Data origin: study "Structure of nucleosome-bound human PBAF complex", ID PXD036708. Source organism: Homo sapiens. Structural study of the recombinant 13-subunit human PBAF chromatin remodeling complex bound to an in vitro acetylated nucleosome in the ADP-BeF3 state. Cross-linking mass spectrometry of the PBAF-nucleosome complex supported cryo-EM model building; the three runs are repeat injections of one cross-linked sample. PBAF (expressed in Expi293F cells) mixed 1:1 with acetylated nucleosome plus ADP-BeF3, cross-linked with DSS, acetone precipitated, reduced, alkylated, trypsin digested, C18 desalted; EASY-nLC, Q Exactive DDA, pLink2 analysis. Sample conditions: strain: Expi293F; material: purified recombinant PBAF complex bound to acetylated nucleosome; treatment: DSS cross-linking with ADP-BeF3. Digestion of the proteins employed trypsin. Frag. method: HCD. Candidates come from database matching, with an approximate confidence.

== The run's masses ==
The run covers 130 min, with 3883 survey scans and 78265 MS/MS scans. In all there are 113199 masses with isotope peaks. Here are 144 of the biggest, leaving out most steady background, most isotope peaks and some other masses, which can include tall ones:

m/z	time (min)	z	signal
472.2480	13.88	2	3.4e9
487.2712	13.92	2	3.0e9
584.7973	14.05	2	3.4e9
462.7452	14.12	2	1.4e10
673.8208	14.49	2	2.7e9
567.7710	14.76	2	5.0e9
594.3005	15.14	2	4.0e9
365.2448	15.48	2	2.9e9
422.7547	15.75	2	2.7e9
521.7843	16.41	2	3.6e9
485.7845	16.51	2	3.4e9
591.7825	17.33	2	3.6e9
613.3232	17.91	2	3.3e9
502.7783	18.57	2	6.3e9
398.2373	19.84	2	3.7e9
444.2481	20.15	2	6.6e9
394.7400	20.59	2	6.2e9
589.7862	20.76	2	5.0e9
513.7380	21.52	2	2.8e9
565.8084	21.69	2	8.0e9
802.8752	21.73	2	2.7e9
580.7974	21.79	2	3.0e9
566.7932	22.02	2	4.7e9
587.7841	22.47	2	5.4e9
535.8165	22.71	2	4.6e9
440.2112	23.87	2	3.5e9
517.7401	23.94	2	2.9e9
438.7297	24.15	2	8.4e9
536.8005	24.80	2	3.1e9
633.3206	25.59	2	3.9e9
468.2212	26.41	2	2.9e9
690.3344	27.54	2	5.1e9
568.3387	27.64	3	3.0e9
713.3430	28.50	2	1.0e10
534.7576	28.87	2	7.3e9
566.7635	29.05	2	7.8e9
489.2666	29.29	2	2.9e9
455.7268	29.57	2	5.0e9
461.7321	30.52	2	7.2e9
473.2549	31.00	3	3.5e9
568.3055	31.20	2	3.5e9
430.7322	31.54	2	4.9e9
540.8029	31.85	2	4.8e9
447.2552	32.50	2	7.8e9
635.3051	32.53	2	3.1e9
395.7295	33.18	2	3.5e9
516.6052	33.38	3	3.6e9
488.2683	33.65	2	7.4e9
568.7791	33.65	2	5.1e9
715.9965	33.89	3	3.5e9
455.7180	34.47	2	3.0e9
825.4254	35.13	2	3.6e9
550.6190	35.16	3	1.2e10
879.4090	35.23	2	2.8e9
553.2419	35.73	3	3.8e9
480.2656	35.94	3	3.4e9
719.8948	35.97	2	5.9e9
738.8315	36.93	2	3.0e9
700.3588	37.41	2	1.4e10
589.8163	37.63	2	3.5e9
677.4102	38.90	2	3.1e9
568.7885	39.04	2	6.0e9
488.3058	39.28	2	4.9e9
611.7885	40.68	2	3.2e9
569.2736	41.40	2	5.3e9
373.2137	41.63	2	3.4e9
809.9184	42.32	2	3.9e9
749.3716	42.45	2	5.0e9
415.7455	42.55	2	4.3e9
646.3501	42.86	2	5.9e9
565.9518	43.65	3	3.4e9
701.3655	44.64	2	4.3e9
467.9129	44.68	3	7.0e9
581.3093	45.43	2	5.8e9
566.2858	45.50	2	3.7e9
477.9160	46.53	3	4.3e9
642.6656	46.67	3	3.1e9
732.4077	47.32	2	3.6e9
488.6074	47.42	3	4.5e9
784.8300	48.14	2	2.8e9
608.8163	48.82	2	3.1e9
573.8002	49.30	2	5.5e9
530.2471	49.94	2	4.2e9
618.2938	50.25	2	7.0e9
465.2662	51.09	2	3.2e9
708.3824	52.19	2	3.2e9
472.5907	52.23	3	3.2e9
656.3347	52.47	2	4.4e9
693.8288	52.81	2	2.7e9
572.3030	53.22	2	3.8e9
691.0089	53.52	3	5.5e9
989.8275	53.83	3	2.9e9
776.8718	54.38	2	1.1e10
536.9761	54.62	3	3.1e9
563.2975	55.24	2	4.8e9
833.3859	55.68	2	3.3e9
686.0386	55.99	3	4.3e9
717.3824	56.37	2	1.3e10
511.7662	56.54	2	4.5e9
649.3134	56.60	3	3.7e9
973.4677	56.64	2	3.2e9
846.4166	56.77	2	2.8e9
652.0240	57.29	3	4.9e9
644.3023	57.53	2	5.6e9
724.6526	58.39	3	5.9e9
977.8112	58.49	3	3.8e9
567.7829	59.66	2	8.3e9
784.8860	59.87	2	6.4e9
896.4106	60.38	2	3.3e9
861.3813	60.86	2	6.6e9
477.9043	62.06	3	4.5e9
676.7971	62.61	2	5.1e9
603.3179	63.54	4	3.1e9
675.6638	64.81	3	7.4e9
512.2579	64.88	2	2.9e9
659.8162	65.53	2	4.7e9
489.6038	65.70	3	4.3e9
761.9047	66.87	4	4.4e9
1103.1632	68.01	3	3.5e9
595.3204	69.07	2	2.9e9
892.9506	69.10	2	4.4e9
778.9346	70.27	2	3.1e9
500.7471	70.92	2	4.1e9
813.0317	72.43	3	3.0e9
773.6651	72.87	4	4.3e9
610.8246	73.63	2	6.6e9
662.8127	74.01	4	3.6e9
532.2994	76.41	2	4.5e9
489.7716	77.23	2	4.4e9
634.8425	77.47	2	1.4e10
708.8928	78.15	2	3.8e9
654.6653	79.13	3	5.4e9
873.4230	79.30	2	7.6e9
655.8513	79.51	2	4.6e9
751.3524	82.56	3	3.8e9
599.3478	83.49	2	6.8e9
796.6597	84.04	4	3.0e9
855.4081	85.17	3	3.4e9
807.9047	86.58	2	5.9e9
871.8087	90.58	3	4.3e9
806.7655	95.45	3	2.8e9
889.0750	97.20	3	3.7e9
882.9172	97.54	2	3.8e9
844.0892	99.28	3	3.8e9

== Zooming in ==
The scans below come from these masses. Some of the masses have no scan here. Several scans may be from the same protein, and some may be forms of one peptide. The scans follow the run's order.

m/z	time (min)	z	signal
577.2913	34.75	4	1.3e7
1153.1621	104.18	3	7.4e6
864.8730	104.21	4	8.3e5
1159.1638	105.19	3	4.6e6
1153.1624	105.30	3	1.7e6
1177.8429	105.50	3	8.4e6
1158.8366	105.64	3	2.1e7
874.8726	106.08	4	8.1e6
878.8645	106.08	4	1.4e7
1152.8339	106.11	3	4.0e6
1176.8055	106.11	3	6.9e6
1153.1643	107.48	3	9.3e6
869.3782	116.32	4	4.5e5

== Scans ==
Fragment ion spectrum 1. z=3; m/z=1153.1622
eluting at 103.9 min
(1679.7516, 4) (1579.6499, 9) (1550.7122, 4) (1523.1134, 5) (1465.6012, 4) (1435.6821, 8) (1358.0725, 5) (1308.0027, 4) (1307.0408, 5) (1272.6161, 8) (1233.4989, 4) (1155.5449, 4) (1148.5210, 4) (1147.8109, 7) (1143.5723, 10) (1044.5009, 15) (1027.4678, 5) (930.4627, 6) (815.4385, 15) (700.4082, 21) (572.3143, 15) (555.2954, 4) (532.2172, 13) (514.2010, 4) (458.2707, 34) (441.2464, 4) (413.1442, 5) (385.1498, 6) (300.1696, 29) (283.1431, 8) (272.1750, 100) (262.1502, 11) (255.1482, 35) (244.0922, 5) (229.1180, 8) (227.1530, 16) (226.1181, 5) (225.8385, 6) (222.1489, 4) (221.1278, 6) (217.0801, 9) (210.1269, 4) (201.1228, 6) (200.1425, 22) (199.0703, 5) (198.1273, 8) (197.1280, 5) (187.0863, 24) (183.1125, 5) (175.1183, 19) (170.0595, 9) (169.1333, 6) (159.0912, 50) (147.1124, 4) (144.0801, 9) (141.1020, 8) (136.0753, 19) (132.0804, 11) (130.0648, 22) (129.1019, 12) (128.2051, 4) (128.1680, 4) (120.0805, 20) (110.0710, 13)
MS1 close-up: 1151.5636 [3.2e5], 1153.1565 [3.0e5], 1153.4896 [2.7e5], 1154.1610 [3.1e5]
Call: WILDTDTFN(-17.03)EWMNEEDYEVNDDKNPVSR
How sure: very low, 35%
Runners-up: WILDTDTFNEWMN(-17.03)EEDYEVNDDKNPVSR, very low, 35%
Positional isomers that this scan does not fully resolve.
Protein: SWI/SNF complex subunit SMARCC2 (SMARCC2, Q8TAQ2), if the peptide is right
Annotated peaks for the first candidate: immonium F (120.0805), immonium Y (136.0753), immonium W (159.0912), int PV-CO (169.1333), y1 (175.1183), int PV (197.1280), int DT-H2O (199.0703), int LD-CO (201.1228), int DT (217.0801), y4-NH3²⁺ (221.1278), int LD (229.1180), int NE (244.0922), y2 (262.1502), a2 (272.1750), b2 (300.1696), int N(-17.03)EW (413.1442), y4-NH3 (441.2464), y4 (458.2707), y5 (572.3143), y6 (700.4082), y7 (815.4385), y8 (930.4627), y9-NH3 (1027.4678), y9 (1044.5009), y10 (1143.5723), y20²⁺ (1233.4989), y11 (1272.6161), y21²⁺ (1307.0408), y12 (1435.6821), y24²⁺ (1465.6012), y25²⁺ (1523.1134), y13 (1550.7122), y26²⁺ (1579.6499), y14 (1679.7516)

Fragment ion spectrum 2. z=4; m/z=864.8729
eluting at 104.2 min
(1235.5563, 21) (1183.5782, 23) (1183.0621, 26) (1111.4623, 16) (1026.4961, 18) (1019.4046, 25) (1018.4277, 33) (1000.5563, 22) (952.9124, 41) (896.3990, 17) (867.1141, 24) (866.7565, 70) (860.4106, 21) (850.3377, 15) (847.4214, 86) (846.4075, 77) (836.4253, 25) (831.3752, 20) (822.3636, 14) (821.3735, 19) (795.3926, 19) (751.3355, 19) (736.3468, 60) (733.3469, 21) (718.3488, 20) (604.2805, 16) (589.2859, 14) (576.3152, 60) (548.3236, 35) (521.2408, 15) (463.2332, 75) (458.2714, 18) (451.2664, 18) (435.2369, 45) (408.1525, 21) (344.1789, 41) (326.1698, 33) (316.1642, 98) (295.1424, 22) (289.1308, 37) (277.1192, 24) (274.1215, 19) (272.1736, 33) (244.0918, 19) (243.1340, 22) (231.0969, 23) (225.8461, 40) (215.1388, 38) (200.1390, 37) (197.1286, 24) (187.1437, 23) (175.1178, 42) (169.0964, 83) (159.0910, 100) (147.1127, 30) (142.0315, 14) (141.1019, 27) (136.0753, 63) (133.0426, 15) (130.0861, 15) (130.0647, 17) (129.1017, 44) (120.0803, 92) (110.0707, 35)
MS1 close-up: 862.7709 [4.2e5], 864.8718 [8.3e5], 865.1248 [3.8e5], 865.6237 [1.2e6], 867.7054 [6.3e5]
Call: WILDTDTFNEWMNEEDYEVND(-18.01)DKNPVSR
How sure: very low, 15%
Runners-up: WILDTDTFNEWMNEEDYEVNDD(-18.01)KNPVSR, very low, 15%; WILDTDTFNEWMNEED(-18.01)YEVNDDKNPVSR, very low, 5%
Positional isomers that this scan does not fully resolve.
Protein: SWI/SNF complex subunit SMARCC2 (SMARCC2, Q8TAQ2), if the peptide is right
Annotated peaks for the first candidate: immonium F (120.0803), immonium Y (136.0753), immonium W (159.0910), y1 (175.1178), a2 (272.1736), y4 (458.2714), y20³⁺ (822.3636), y14²⁺ (831.3752), y16²⁺ (952.9124), y17²⁺ (1018.4277), y9 (1026.4961), y18²⁺ (1111.4623), b10 (1235.5563)

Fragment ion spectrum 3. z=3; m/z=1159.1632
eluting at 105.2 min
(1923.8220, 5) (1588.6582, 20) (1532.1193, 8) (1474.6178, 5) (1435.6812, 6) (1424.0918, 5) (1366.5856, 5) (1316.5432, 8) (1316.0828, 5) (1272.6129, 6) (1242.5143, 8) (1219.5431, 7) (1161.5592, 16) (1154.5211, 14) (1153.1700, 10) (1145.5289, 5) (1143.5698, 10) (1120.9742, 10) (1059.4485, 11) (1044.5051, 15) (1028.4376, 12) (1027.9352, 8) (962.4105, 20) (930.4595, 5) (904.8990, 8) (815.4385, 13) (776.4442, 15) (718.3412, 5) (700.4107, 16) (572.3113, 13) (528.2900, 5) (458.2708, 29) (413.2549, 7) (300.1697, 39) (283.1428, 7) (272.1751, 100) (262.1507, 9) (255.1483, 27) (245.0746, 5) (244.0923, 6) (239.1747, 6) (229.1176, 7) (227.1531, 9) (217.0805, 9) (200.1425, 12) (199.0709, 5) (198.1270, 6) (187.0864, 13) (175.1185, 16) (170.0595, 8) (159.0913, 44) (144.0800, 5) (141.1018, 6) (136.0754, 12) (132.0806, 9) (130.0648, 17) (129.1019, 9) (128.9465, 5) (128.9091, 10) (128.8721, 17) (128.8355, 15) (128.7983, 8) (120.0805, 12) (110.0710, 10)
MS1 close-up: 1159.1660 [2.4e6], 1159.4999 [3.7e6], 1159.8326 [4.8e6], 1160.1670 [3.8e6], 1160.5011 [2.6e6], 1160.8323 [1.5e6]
Call: WILDTDTFNEWMN(+0.98)EEDYEVNDDKNPVSR
How sure: high, 98%
Protein: SWI/SNF complex subunit SMARCC2 (SMARCC2, Q8TAQ2)
Annotated peaks: immonium F (120.0805), immonium Y (136.0754), immonium W (159.0913), y1 (175.1185), int DT-H2O (199.0709), int DT (217.0805), int LD (229.1176), int NE (244.0923), int N(+0.98)E (245.0746), y2 (262.1507), a2 (272.1751), b2 (300.1697), b3 (413.2549), y4 (458.2708), b4 (528.2900), y5 (572.3113), y6 (700.4107), y12²⁺ (718.3412), y7 (815.4385), y15²⁺ (904.8990), y8 (930.4595), y16²⁺ (962.4105), y17²⁺ (1027.9352), y17²⁺ M+1 (1028.4376), y9 (1044.5051), y26³⁺ (1059.4485), y18²⁺ (1120.9742), y10 (1143.5698), prec-H2O³⁺ (1153.1700), y20²⁺ (1242.5143), y11 (1272.6129), y22²⁺ (1366.5856), y23²⁺ (1424.0918), y12 (1435.6812), y24²⁺ (1474.6178), y25²⁺ (1532.1193), y26²⁺ (1588.6582), y16 (1923.8220)

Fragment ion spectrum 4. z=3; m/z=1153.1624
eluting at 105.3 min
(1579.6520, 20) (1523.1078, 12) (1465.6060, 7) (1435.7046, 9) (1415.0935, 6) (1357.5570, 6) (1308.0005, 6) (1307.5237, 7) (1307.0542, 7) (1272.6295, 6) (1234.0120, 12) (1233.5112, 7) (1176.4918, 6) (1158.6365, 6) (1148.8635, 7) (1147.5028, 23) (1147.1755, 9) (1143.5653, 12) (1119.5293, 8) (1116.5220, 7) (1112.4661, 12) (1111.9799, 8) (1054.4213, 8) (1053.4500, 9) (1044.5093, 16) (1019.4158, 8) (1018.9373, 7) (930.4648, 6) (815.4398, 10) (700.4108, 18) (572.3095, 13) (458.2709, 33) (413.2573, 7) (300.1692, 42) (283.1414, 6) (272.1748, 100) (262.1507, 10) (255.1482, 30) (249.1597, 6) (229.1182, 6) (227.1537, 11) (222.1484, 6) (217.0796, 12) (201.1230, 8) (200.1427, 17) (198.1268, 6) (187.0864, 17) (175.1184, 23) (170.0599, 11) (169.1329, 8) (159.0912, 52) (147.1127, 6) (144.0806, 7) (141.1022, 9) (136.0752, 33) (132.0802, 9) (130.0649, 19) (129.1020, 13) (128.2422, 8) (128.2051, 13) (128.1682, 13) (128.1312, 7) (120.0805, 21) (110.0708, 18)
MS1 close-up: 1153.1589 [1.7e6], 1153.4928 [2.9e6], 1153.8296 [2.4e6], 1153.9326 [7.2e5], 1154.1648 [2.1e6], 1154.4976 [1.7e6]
Against scan 3, this peptide measures about 18.00 Da lighter. Recurring here: scan 3's y5, y6, y7, y8, y9, y10, y11 and y12. Shifted by that mass, divided by the ion's charge: scan 3's y17²⁺ to 1018.9373, y18²⁺ to 1111.9799, y20²⁺ to 1233.5112, y22²⁺ to 1357.5570, y23²⁺ to 1415.0935.
Call: WILDTDTFNEWMN(-17.03)EEDYEVNDDKNPVSR
How sure: medium, 70%
Protein: SWI/SNF complex subunit SMARCC2 (SMARCC2, Q8TAQ2), if the peptide is right
Annotated peaks: immonium F (120.0805), immonium Y (136.0752), immonium W (159.0912), y1 (175.1184), int LD-CO (201.1230), int LD (229.1182), y2 (262.1507), a2 (272.1748), b2 (300.1692), b3 (413.2573), y4 (458.2709), y5 (572.3095), y6 (700.4108), y7 (815.4398), y8 (930.4648), y17²⁺ (1018.9373), y9 (1044.5093), y26³⁺ (1053.4500), y18²⁺ (1111.9799), y10 (1143.5653), prec-H2O³⁺ (1147.1755), prec-NH3³⁺ (1147.5028), y19²⁺ (1176.4918), y20²⁺ (1233.5112), y20²⁺ M+1 (1234.0120), y11 (1272.6295), y21²⁺ (1307.0542), y22²⁺ (1357.5570), y23²⁺ (1415.0935), y12 (1435.7046), y24²⁺ (1465.6060), y25²⁺ (1523.1078), y26²⁺ (1579.6520)

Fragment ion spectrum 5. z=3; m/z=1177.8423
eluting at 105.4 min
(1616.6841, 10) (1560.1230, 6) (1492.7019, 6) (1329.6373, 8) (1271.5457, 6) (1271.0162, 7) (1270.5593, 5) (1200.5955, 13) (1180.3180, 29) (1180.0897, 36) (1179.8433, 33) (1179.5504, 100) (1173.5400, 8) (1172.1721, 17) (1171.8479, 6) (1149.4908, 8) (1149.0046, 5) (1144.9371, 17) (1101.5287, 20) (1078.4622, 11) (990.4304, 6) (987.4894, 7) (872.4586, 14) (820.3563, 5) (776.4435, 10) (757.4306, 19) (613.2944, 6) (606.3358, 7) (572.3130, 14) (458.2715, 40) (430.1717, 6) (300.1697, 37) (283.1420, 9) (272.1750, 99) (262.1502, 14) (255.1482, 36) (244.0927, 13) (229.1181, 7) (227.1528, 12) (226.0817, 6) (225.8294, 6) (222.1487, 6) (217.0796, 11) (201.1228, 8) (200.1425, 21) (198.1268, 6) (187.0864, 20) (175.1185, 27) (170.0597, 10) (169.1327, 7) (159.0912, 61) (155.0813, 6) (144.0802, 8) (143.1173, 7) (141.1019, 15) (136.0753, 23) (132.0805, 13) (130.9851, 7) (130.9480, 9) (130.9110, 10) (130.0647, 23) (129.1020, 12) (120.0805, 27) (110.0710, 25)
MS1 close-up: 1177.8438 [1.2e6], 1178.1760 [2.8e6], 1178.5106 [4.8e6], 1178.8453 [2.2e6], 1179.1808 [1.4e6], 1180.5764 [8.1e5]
Against scan 3, this peptide measures about 56.04 Da heavier. Recurring here: scan 3's b2, y1, y2, y4 and y5. Moved by the same mass, divided by the ion's charge: scan 3's y16²⁺ to 990.4304, y26²⁺ to 1616.6841.
Call: WILDTDTFNEWMNEEDYEVNDDK(+57.02)NPVSR
How sure: medium, 75%
Protein: SWI/SNF complex subunit SMARCC2 (SMARCC2, Q8TAQ2), if the peptide is right
Annotated peaks: immonium F (120.0805), immonium Y (136.0753), immonium W (159.0912), y1 (175.1185), int LD-CO (201.1228), int DT (217.0796), int NE-H2O (226.0817), int LD (229.1181), int NE (244.0927), y2 (262.1502), a2 (272.1750), b2 (300.1697), int NEW (430.1717), y4 (458.2715), y5 (572.3130), y6 (757.4306), y7 (872.4586), y8 (987.4894), y16²⁺ (990.4304), y9 (1101.5287), prec-H2O³⁺ (1171.8479), prec-NH3³⁺ (1172.1721), y10 (1200.5955), y11 (1329.6373), y12 (1492.7019), y26²⁺ (1616.6841)

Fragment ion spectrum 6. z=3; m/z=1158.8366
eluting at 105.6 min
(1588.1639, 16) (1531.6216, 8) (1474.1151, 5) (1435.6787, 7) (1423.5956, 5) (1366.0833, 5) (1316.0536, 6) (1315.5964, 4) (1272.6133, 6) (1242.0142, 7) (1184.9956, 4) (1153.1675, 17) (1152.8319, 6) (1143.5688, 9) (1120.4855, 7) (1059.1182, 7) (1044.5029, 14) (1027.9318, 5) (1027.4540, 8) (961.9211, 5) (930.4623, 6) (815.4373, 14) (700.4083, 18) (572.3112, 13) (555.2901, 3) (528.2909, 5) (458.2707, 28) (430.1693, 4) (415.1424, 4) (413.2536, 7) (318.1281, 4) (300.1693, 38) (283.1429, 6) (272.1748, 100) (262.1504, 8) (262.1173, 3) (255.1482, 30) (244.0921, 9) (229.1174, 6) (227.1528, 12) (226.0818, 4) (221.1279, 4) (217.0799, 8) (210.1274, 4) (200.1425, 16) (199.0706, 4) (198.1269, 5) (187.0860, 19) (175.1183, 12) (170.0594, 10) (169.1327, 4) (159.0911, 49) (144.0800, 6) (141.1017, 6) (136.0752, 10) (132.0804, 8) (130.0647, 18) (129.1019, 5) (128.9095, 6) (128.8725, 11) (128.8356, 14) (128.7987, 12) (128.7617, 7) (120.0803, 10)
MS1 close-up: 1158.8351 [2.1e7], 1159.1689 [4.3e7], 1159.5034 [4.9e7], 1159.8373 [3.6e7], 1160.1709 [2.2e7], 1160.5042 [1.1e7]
Relative to scan 3, this peptide measures about 0.98 Da lighter. Recurring here: that scan's y5, y6, y7, y8, y9, y10, y11 and y12. Shifted by that mass, divided by the ion's charge: that scan's y16²⁺ to 961.9211, y17²⁺ to 1027.4540, y18²⁺ to 1120.4855, y20²⁺ to 1242.0142, y22²⁺ to 1366.0833.
Call: WILDTDTFNEWMNEEDYEVNDDKNPVSR
How sure: high, 99%
Protein: SWI/SNF complex subunit SMARCC2 (SMARCC2, Q8TAQ2)
Annotated peaks: immonium F (120.0803), immonium Y (136.0752), immonium W (159.0911), y1 (175.1183), int DT-H2O (199.0706), int DT (217.0799), y4-NH3²⁺ (221.1279), int NE-H2O (226.0818), int LD (229.1174), int NE (244.0921), int FN (262.1173), y2 (262.1504), a2 (272.1748), b2 (300.1693), int WM (318.1281), b3 (413.2536), int NEW (430.1693), y4 (458.2707), y5-NH3 (555.2901), y5 (572.3112), y6 (700.4083), y7 (815.4373), y8 (930.4623), y16²⁺ (961.9211), y17²⁺ (1027.4540), y9 (1044.5029), y26³⁺ (1059.1182), y18²⁺ (1120.4855), y10 (1143.5688), prec-H2O³⁺ (1152.8319), prec-NH3³⁺ (1153.1675), y19²⁺ (1184.9956), y20²⁺ (1242.0142), y11 (1272.6133), y22²⁺ (1366.0833), y23²⁺ (1423.5956), y12 (1435.6787), y24²⁺ (1474.1151), y25²⁺ (1531.6216), y26²⁺ (1588.1639)

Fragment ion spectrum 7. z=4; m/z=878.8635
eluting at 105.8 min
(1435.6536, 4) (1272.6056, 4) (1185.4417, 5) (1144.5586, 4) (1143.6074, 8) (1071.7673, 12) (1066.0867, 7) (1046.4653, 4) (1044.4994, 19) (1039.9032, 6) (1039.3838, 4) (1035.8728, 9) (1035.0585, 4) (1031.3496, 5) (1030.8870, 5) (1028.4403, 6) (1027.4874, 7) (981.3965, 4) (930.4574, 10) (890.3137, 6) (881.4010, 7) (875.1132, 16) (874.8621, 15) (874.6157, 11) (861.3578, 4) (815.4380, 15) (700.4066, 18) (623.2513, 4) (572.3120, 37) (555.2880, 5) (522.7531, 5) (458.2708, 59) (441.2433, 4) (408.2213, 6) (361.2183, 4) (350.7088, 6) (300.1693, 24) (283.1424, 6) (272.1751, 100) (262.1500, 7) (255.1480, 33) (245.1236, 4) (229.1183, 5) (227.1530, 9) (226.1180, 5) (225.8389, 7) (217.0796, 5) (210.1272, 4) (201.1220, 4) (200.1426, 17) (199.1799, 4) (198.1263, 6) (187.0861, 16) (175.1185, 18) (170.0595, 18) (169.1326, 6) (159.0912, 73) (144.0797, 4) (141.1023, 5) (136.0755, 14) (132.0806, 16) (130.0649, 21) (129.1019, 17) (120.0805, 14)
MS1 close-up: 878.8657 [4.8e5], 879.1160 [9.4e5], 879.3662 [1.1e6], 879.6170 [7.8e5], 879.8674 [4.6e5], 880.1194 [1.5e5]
Call: WILDTDTFNEWMNEEDYEVNDDKNPVSR and a calcium ion in place of two protons (+37.947 Da), position not fixed by the fragments
How sure: low, 40%
Protein: SWI/SNF complex subunit SMARCC2 (SMARCC2, Q8TAQ2), if the peptide is right
Annotated peaks: immonium F (120.0805), immonium Y (136.0755), immonium W (159.0912), y1 (175.1185), int LD-CO (201.1220), int DT (217.0796), int LD (229.1183), y2-NH3 (245.1236), y2 (262.1500), a2 (272.1751), b2 (300.1693), y6²⁺ (350.7088), y3 (361.2183), y7²⁺ (408.2213), y4-NH3 (441.2433), y4 (458.2708), y9²⁺ (522.7531), y5-NH3 (555.2880), y5 (572.3120), y6 (700.4066), y7 (815.4380), prec-NH3⁴⁺ (874.6157), prec-NH3⁴⁺ M+1 (874.8621), prec-NH3⁴⁺ M+2 (875.1132), y8 (930.4574), y9-NH3 (1027.4874), y9 (1044.4994), y26³⁺ (1071.7673), y11 (1272.6056), y12 (1435.6536)

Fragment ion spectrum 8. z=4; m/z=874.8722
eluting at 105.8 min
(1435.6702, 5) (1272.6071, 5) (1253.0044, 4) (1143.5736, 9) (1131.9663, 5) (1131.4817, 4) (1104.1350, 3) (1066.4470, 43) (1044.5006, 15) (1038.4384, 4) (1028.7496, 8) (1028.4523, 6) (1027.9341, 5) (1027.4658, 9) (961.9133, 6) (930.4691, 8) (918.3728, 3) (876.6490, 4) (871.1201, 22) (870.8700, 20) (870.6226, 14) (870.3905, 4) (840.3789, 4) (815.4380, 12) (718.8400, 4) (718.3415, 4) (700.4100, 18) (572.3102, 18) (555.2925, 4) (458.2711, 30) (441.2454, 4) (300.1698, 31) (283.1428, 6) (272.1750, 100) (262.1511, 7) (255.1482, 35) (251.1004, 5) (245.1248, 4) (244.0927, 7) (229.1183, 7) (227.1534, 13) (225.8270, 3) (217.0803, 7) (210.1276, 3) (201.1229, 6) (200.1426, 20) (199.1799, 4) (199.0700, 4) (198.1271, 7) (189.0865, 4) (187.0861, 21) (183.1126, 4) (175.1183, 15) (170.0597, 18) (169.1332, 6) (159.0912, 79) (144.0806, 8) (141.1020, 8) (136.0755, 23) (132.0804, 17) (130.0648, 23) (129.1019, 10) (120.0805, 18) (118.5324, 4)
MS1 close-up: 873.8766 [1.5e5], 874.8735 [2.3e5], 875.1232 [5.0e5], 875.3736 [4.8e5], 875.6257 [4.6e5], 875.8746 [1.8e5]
Call: none found

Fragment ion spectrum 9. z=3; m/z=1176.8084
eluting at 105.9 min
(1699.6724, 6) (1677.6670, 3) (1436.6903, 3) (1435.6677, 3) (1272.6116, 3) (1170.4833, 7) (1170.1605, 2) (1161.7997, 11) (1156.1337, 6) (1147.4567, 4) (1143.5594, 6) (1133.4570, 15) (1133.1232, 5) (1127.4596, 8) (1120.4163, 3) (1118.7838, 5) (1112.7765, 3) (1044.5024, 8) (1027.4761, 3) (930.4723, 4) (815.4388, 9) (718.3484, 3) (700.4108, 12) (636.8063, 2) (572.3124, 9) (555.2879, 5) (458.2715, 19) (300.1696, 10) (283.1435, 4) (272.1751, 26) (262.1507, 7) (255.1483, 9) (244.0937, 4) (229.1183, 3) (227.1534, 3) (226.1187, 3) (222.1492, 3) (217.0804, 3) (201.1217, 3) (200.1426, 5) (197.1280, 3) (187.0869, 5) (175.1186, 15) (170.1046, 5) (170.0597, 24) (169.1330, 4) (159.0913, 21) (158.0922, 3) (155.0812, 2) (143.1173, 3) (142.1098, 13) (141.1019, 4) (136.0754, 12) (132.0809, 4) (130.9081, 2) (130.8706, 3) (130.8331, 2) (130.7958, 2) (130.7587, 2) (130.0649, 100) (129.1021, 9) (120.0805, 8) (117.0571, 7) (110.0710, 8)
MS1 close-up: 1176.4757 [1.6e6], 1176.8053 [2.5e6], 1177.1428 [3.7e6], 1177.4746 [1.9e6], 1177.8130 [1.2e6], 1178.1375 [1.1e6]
Call: WILDTDTFNEWM(+15.99)NEEDYEVNDDKNPVSR + a calcium ion in place of two protons (+37.947 Da) (site open)
How sure: low, 40%
Protein: SWI/SNF complex subunit SMARCC2 (SMARCC2, Q8TAQ2), if the peptide is right
Annotated peaks: immonium F (120.0805), immonium Y (136.0754), y1-NH3 (158.0922), immonium W (159.0913), y1 (175.1186), y2 (262.1507), a2 (272.1751), b2 (300.1696), y4 (458.2715), y5-NH3 (555.2879), y5 (572.3124), y11²⁺ (636.8063), y6 (700.4108), y12²⁺ (718.3484), y7 (815.4388), y8 (930.4723), y9-NH3 (1027.4761), y9 (1044.5024), y10 (1143.5594), y18²⁺ (1147.4567), y11 (1272.6116), y12 (1435.6677), b27²⁺ (1677.6670)

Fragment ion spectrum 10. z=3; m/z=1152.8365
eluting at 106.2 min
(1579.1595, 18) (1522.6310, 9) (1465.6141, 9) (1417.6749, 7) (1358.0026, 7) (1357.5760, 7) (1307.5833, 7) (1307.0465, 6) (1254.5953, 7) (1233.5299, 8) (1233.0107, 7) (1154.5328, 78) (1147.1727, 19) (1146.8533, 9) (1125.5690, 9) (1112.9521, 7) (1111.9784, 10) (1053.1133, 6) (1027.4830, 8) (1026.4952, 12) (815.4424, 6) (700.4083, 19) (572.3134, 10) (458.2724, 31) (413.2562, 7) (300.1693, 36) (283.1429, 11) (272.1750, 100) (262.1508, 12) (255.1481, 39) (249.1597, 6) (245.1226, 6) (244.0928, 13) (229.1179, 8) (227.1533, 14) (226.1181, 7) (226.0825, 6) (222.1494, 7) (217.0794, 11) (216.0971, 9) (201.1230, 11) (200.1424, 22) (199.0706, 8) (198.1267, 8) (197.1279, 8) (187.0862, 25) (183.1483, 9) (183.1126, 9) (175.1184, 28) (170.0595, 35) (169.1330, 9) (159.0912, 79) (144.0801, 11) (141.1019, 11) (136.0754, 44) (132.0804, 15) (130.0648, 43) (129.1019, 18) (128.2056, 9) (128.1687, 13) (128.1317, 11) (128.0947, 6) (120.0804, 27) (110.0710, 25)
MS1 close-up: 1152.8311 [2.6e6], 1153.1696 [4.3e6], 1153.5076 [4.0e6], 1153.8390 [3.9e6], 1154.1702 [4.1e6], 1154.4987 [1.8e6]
Call: WILDTDTFNEWMNEEDYEVND(-18.01)DKNPVSR
How sure: very low, 35%
Protein: SWI/SNF complex subunit SMARCC2 (SMARCC2, Q8TAQ2), if the peptide is right
Annotated peaks: immonium F (120.0804), immonium Y (136.0754), immonium W (159.0912), int PV-CO (169.1330), y1 (175.1184), int PV (197.1279), int DT-H2O (199.0706), int LD-CO (201.1230), int NE-CO (216.0971), int DT (217.0794), int NE-H2O (226.0825), int LD (229.1179), int NE (244.0928), y2-NH3 (245.1226), y2 (262.1508), a2 (272.1750), b2 (300.1693), b3 (413.2562), y4 (458.2724), y5 (572.3134), y6 (700.4083), y7 (815.4424), y9 (1026.4952), y26³⁺ (1053.1133), y10 (1125.5690), prec-H2O³⁺ (1146.8533), prec-NH3³⁺ (1147.1727), y20²⁺ (1233.0107), y11 (1254.5953), y12 (1417.6749), y25²⁺ (1522.6310), y26²⁺ (1579.1595)

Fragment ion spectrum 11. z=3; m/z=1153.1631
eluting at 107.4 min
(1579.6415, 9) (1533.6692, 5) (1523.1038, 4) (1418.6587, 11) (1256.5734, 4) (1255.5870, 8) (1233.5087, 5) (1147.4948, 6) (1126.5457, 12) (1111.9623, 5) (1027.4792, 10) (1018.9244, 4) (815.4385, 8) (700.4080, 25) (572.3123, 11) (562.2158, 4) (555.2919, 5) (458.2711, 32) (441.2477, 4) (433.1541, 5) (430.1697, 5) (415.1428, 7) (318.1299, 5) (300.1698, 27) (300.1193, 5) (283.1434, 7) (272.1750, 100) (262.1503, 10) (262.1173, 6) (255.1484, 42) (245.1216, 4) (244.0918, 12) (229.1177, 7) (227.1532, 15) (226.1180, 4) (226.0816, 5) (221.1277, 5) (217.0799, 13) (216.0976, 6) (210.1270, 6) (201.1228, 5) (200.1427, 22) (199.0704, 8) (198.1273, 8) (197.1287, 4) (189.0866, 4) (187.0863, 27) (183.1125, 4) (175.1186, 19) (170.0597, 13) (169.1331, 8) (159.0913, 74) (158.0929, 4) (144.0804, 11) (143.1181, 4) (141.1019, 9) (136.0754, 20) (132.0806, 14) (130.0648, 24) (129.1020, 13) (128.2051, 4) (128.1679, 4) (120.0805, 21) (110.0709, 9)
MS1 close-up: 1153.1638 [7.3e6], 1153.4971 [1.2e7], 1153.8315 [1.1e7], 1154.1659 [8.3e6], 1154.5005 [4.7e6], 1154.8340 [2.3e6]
Compared with scan 6, the neutral mass is about 17.02 Da lighter. The peaks in common include that scan's b2, y1, y2, y4, y5, y6 and y7. Moved by the same mass, divided by the ion's charge: that scan's y9 to 1027.4792, y10 to 1126.5457, y11 to 1255.5870, y12 to 1418.6587, y17²⁺ to 1018.9244.
Call: WILDTDTFNEWMNEEDYEVN(-17.03)DDKNPVSR
How sure: medium, 70%
Protein: SWI/SNF complex subunit SMARCC2 (SMARCC2, Q8TAQ2), if the peptide is right
Annotated peaks: immonium F (120.0805), immonium Y (136.0754), y1-NH3 (158.0929), immonium W (159.0913), int PV-CO (169.1331), y1 (175.1186), int DT-CO (189.0866), int PV (197.1287), int DT-H2O (199.0704), int LD-CO (201.1228), int NE-CO (216.0976), int DT (217.0799), y4-NH3²⁺ (221.1277), int NE-H2O (226.0816), int LD (229.1177), int NE (244.0918), y2-NH3 (245.1216), int FN (262.1173), y2 (262.1503), a2 (272.1750), int TDT-H2O (300.1193), b2 (300.1698), int TDT (318.1299), int NEW (430.1697), int DTDT (433.1541), y4-NH3 (441.2477), y4 (458.2711), y5-NH3 (555.2919), y5 (572.3123), y6 (700.4080), y7 (815.4385), y17²⁺ (1018.9244), y9 (1027.4792), y18²⁺ (1111.9623), y10 (1126.5457), prec-NH3³⁺ (1147.4948), y20²⁺ (1233.5087), y11 (1255.5870), y12 (1418.6587), y25²⁺ (1523.1038), y13 (1533.6692)

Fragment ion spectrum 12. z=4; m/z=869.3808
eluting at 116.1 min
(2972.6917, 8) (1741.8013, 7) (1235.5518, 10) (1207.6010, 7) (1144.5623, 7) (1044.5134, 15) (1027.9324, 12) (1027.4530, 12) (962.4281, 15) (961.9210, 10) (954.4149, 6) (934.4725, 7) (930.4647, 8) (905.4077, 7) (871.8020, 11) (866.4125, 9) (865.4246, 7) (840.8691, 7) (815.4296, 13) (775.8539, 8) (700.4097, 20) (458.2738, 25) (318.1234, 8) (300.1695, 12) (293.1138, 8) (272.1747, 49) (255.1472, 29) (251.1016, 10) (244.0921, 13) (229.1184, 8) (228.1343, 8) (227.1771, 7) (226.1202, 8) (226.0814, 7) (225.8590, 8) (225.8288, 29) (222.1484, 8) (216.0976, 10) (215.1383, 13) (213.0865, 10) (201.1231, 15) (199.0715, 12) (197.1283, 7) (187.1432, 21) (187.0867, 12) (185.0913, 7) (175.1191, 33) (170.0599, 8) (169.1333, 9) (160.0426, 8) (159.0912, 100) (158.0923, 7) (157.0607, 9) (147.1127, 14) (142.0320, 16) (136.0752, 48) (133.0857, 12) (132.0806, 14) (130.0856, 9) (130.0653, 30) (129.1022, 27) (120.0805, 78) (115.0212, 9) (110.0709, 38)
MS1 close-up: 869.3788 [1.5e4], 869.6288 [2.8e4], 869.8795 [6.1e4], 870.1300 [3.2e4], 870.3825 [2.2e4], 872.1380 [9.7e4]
The same neutral mass as scan 6, in a different charge state, but 11 min later. Shared peaks include scan 6's y1, y4, y6, y7, y8, y9, y16²⁺ and y17²⁺.
Call: WILDTDTFNEWMNEEDYEVNDDKNPVSR
How sure: fairly high, 90%
Protein: SWI/SNF complex subunit SMARCC2 (SMARCC2, Q8TAQ2)
Annotated peaks: immonium F (120.0805), immonium Y (136.0752), y1-NH3 (158.0923), immonium W (159.0912), int PV-CO (169.1333), y1 (175.1191), int PV (197.1283), int LD-CO (201.1231), int NE-CO (216.0976), int NE-H2O (226.0814), int IL (227.1771), int LD (229.1184), int NE (244.0921), a2 (272.1747), int YE (293.1138), b2 (300.1695), y4 (458.2738), y6 (700.4097), y13²⁺ (775.8539), y7 (815.4296), y8 (930.4647), y16²⁺ (961.9210), y16²⁺ M+1 (962.4281), y17²⁺ (1027.4530), y9 (1044.5134), b10 (1235.5518)

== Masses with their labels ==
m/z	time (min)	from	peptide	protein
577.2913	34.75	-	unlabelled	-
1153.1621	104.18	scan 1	WILDTDTFN(-17.03)EWMNEEDYEVNDDKNPVSR (only a guess)	SMARCC2, if the peptide is right
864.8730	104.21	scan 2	WILDTDTFNEWMNEEDYEVND(-18.01)DKNPVSR (only a guess)	SMARCC2, if the peptide is right
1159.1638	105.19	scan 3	WILDTDTFNEWMN(+0.98)EEDYEVNDDKNPVSR	SMARCC2
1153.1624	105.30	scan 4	WILDTDTFNEWMN(-17.03)EEDYEVNDDKNPVSR (uncertain)	SMARCC2, if the peptide is right
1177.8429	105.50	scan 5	WILDTDTFNEWMNEEDYEVNDDK(+57.02)NPVSR (uncertain)	SMARCC2, if the peptide is right
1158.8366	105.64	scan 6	WILDTDTFNEWMNEEDYEVNDDKNPVSR	SMARCC2
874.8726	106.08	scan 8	unlabelled	-
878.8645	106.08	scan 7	WILDTDTFNEWMNEEDYEVNDDKNPVSR + a calcium ion in place of two protons (+37.947 Da) (site open) (only a guess)	SMARCC2, if the peptide is right
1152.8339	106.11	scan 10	WILDTDTFNEWMNEEDYEVND(-18.01)DKNPVSR (only a guess)	SMARCC2, if the peptide is right
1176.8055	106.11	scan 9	WILDTDTFNEWM(+15.99)NEEDYEVNDDKNPVSR and a calcium ion in place of two protons (+37.947 Da), position not fixed by the fragments (only a guess)	SMARCC2, if the peptide is right
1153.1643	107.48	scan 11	WILDTDTFNEWMNEEDYEVN(-17.03)DDKNPVSR (uncertain)	SMARCC2, if the peptide is right
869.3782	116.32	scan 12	WILDTDTFNEWMNEEDYEVNDDKNPVSR	SMARCC2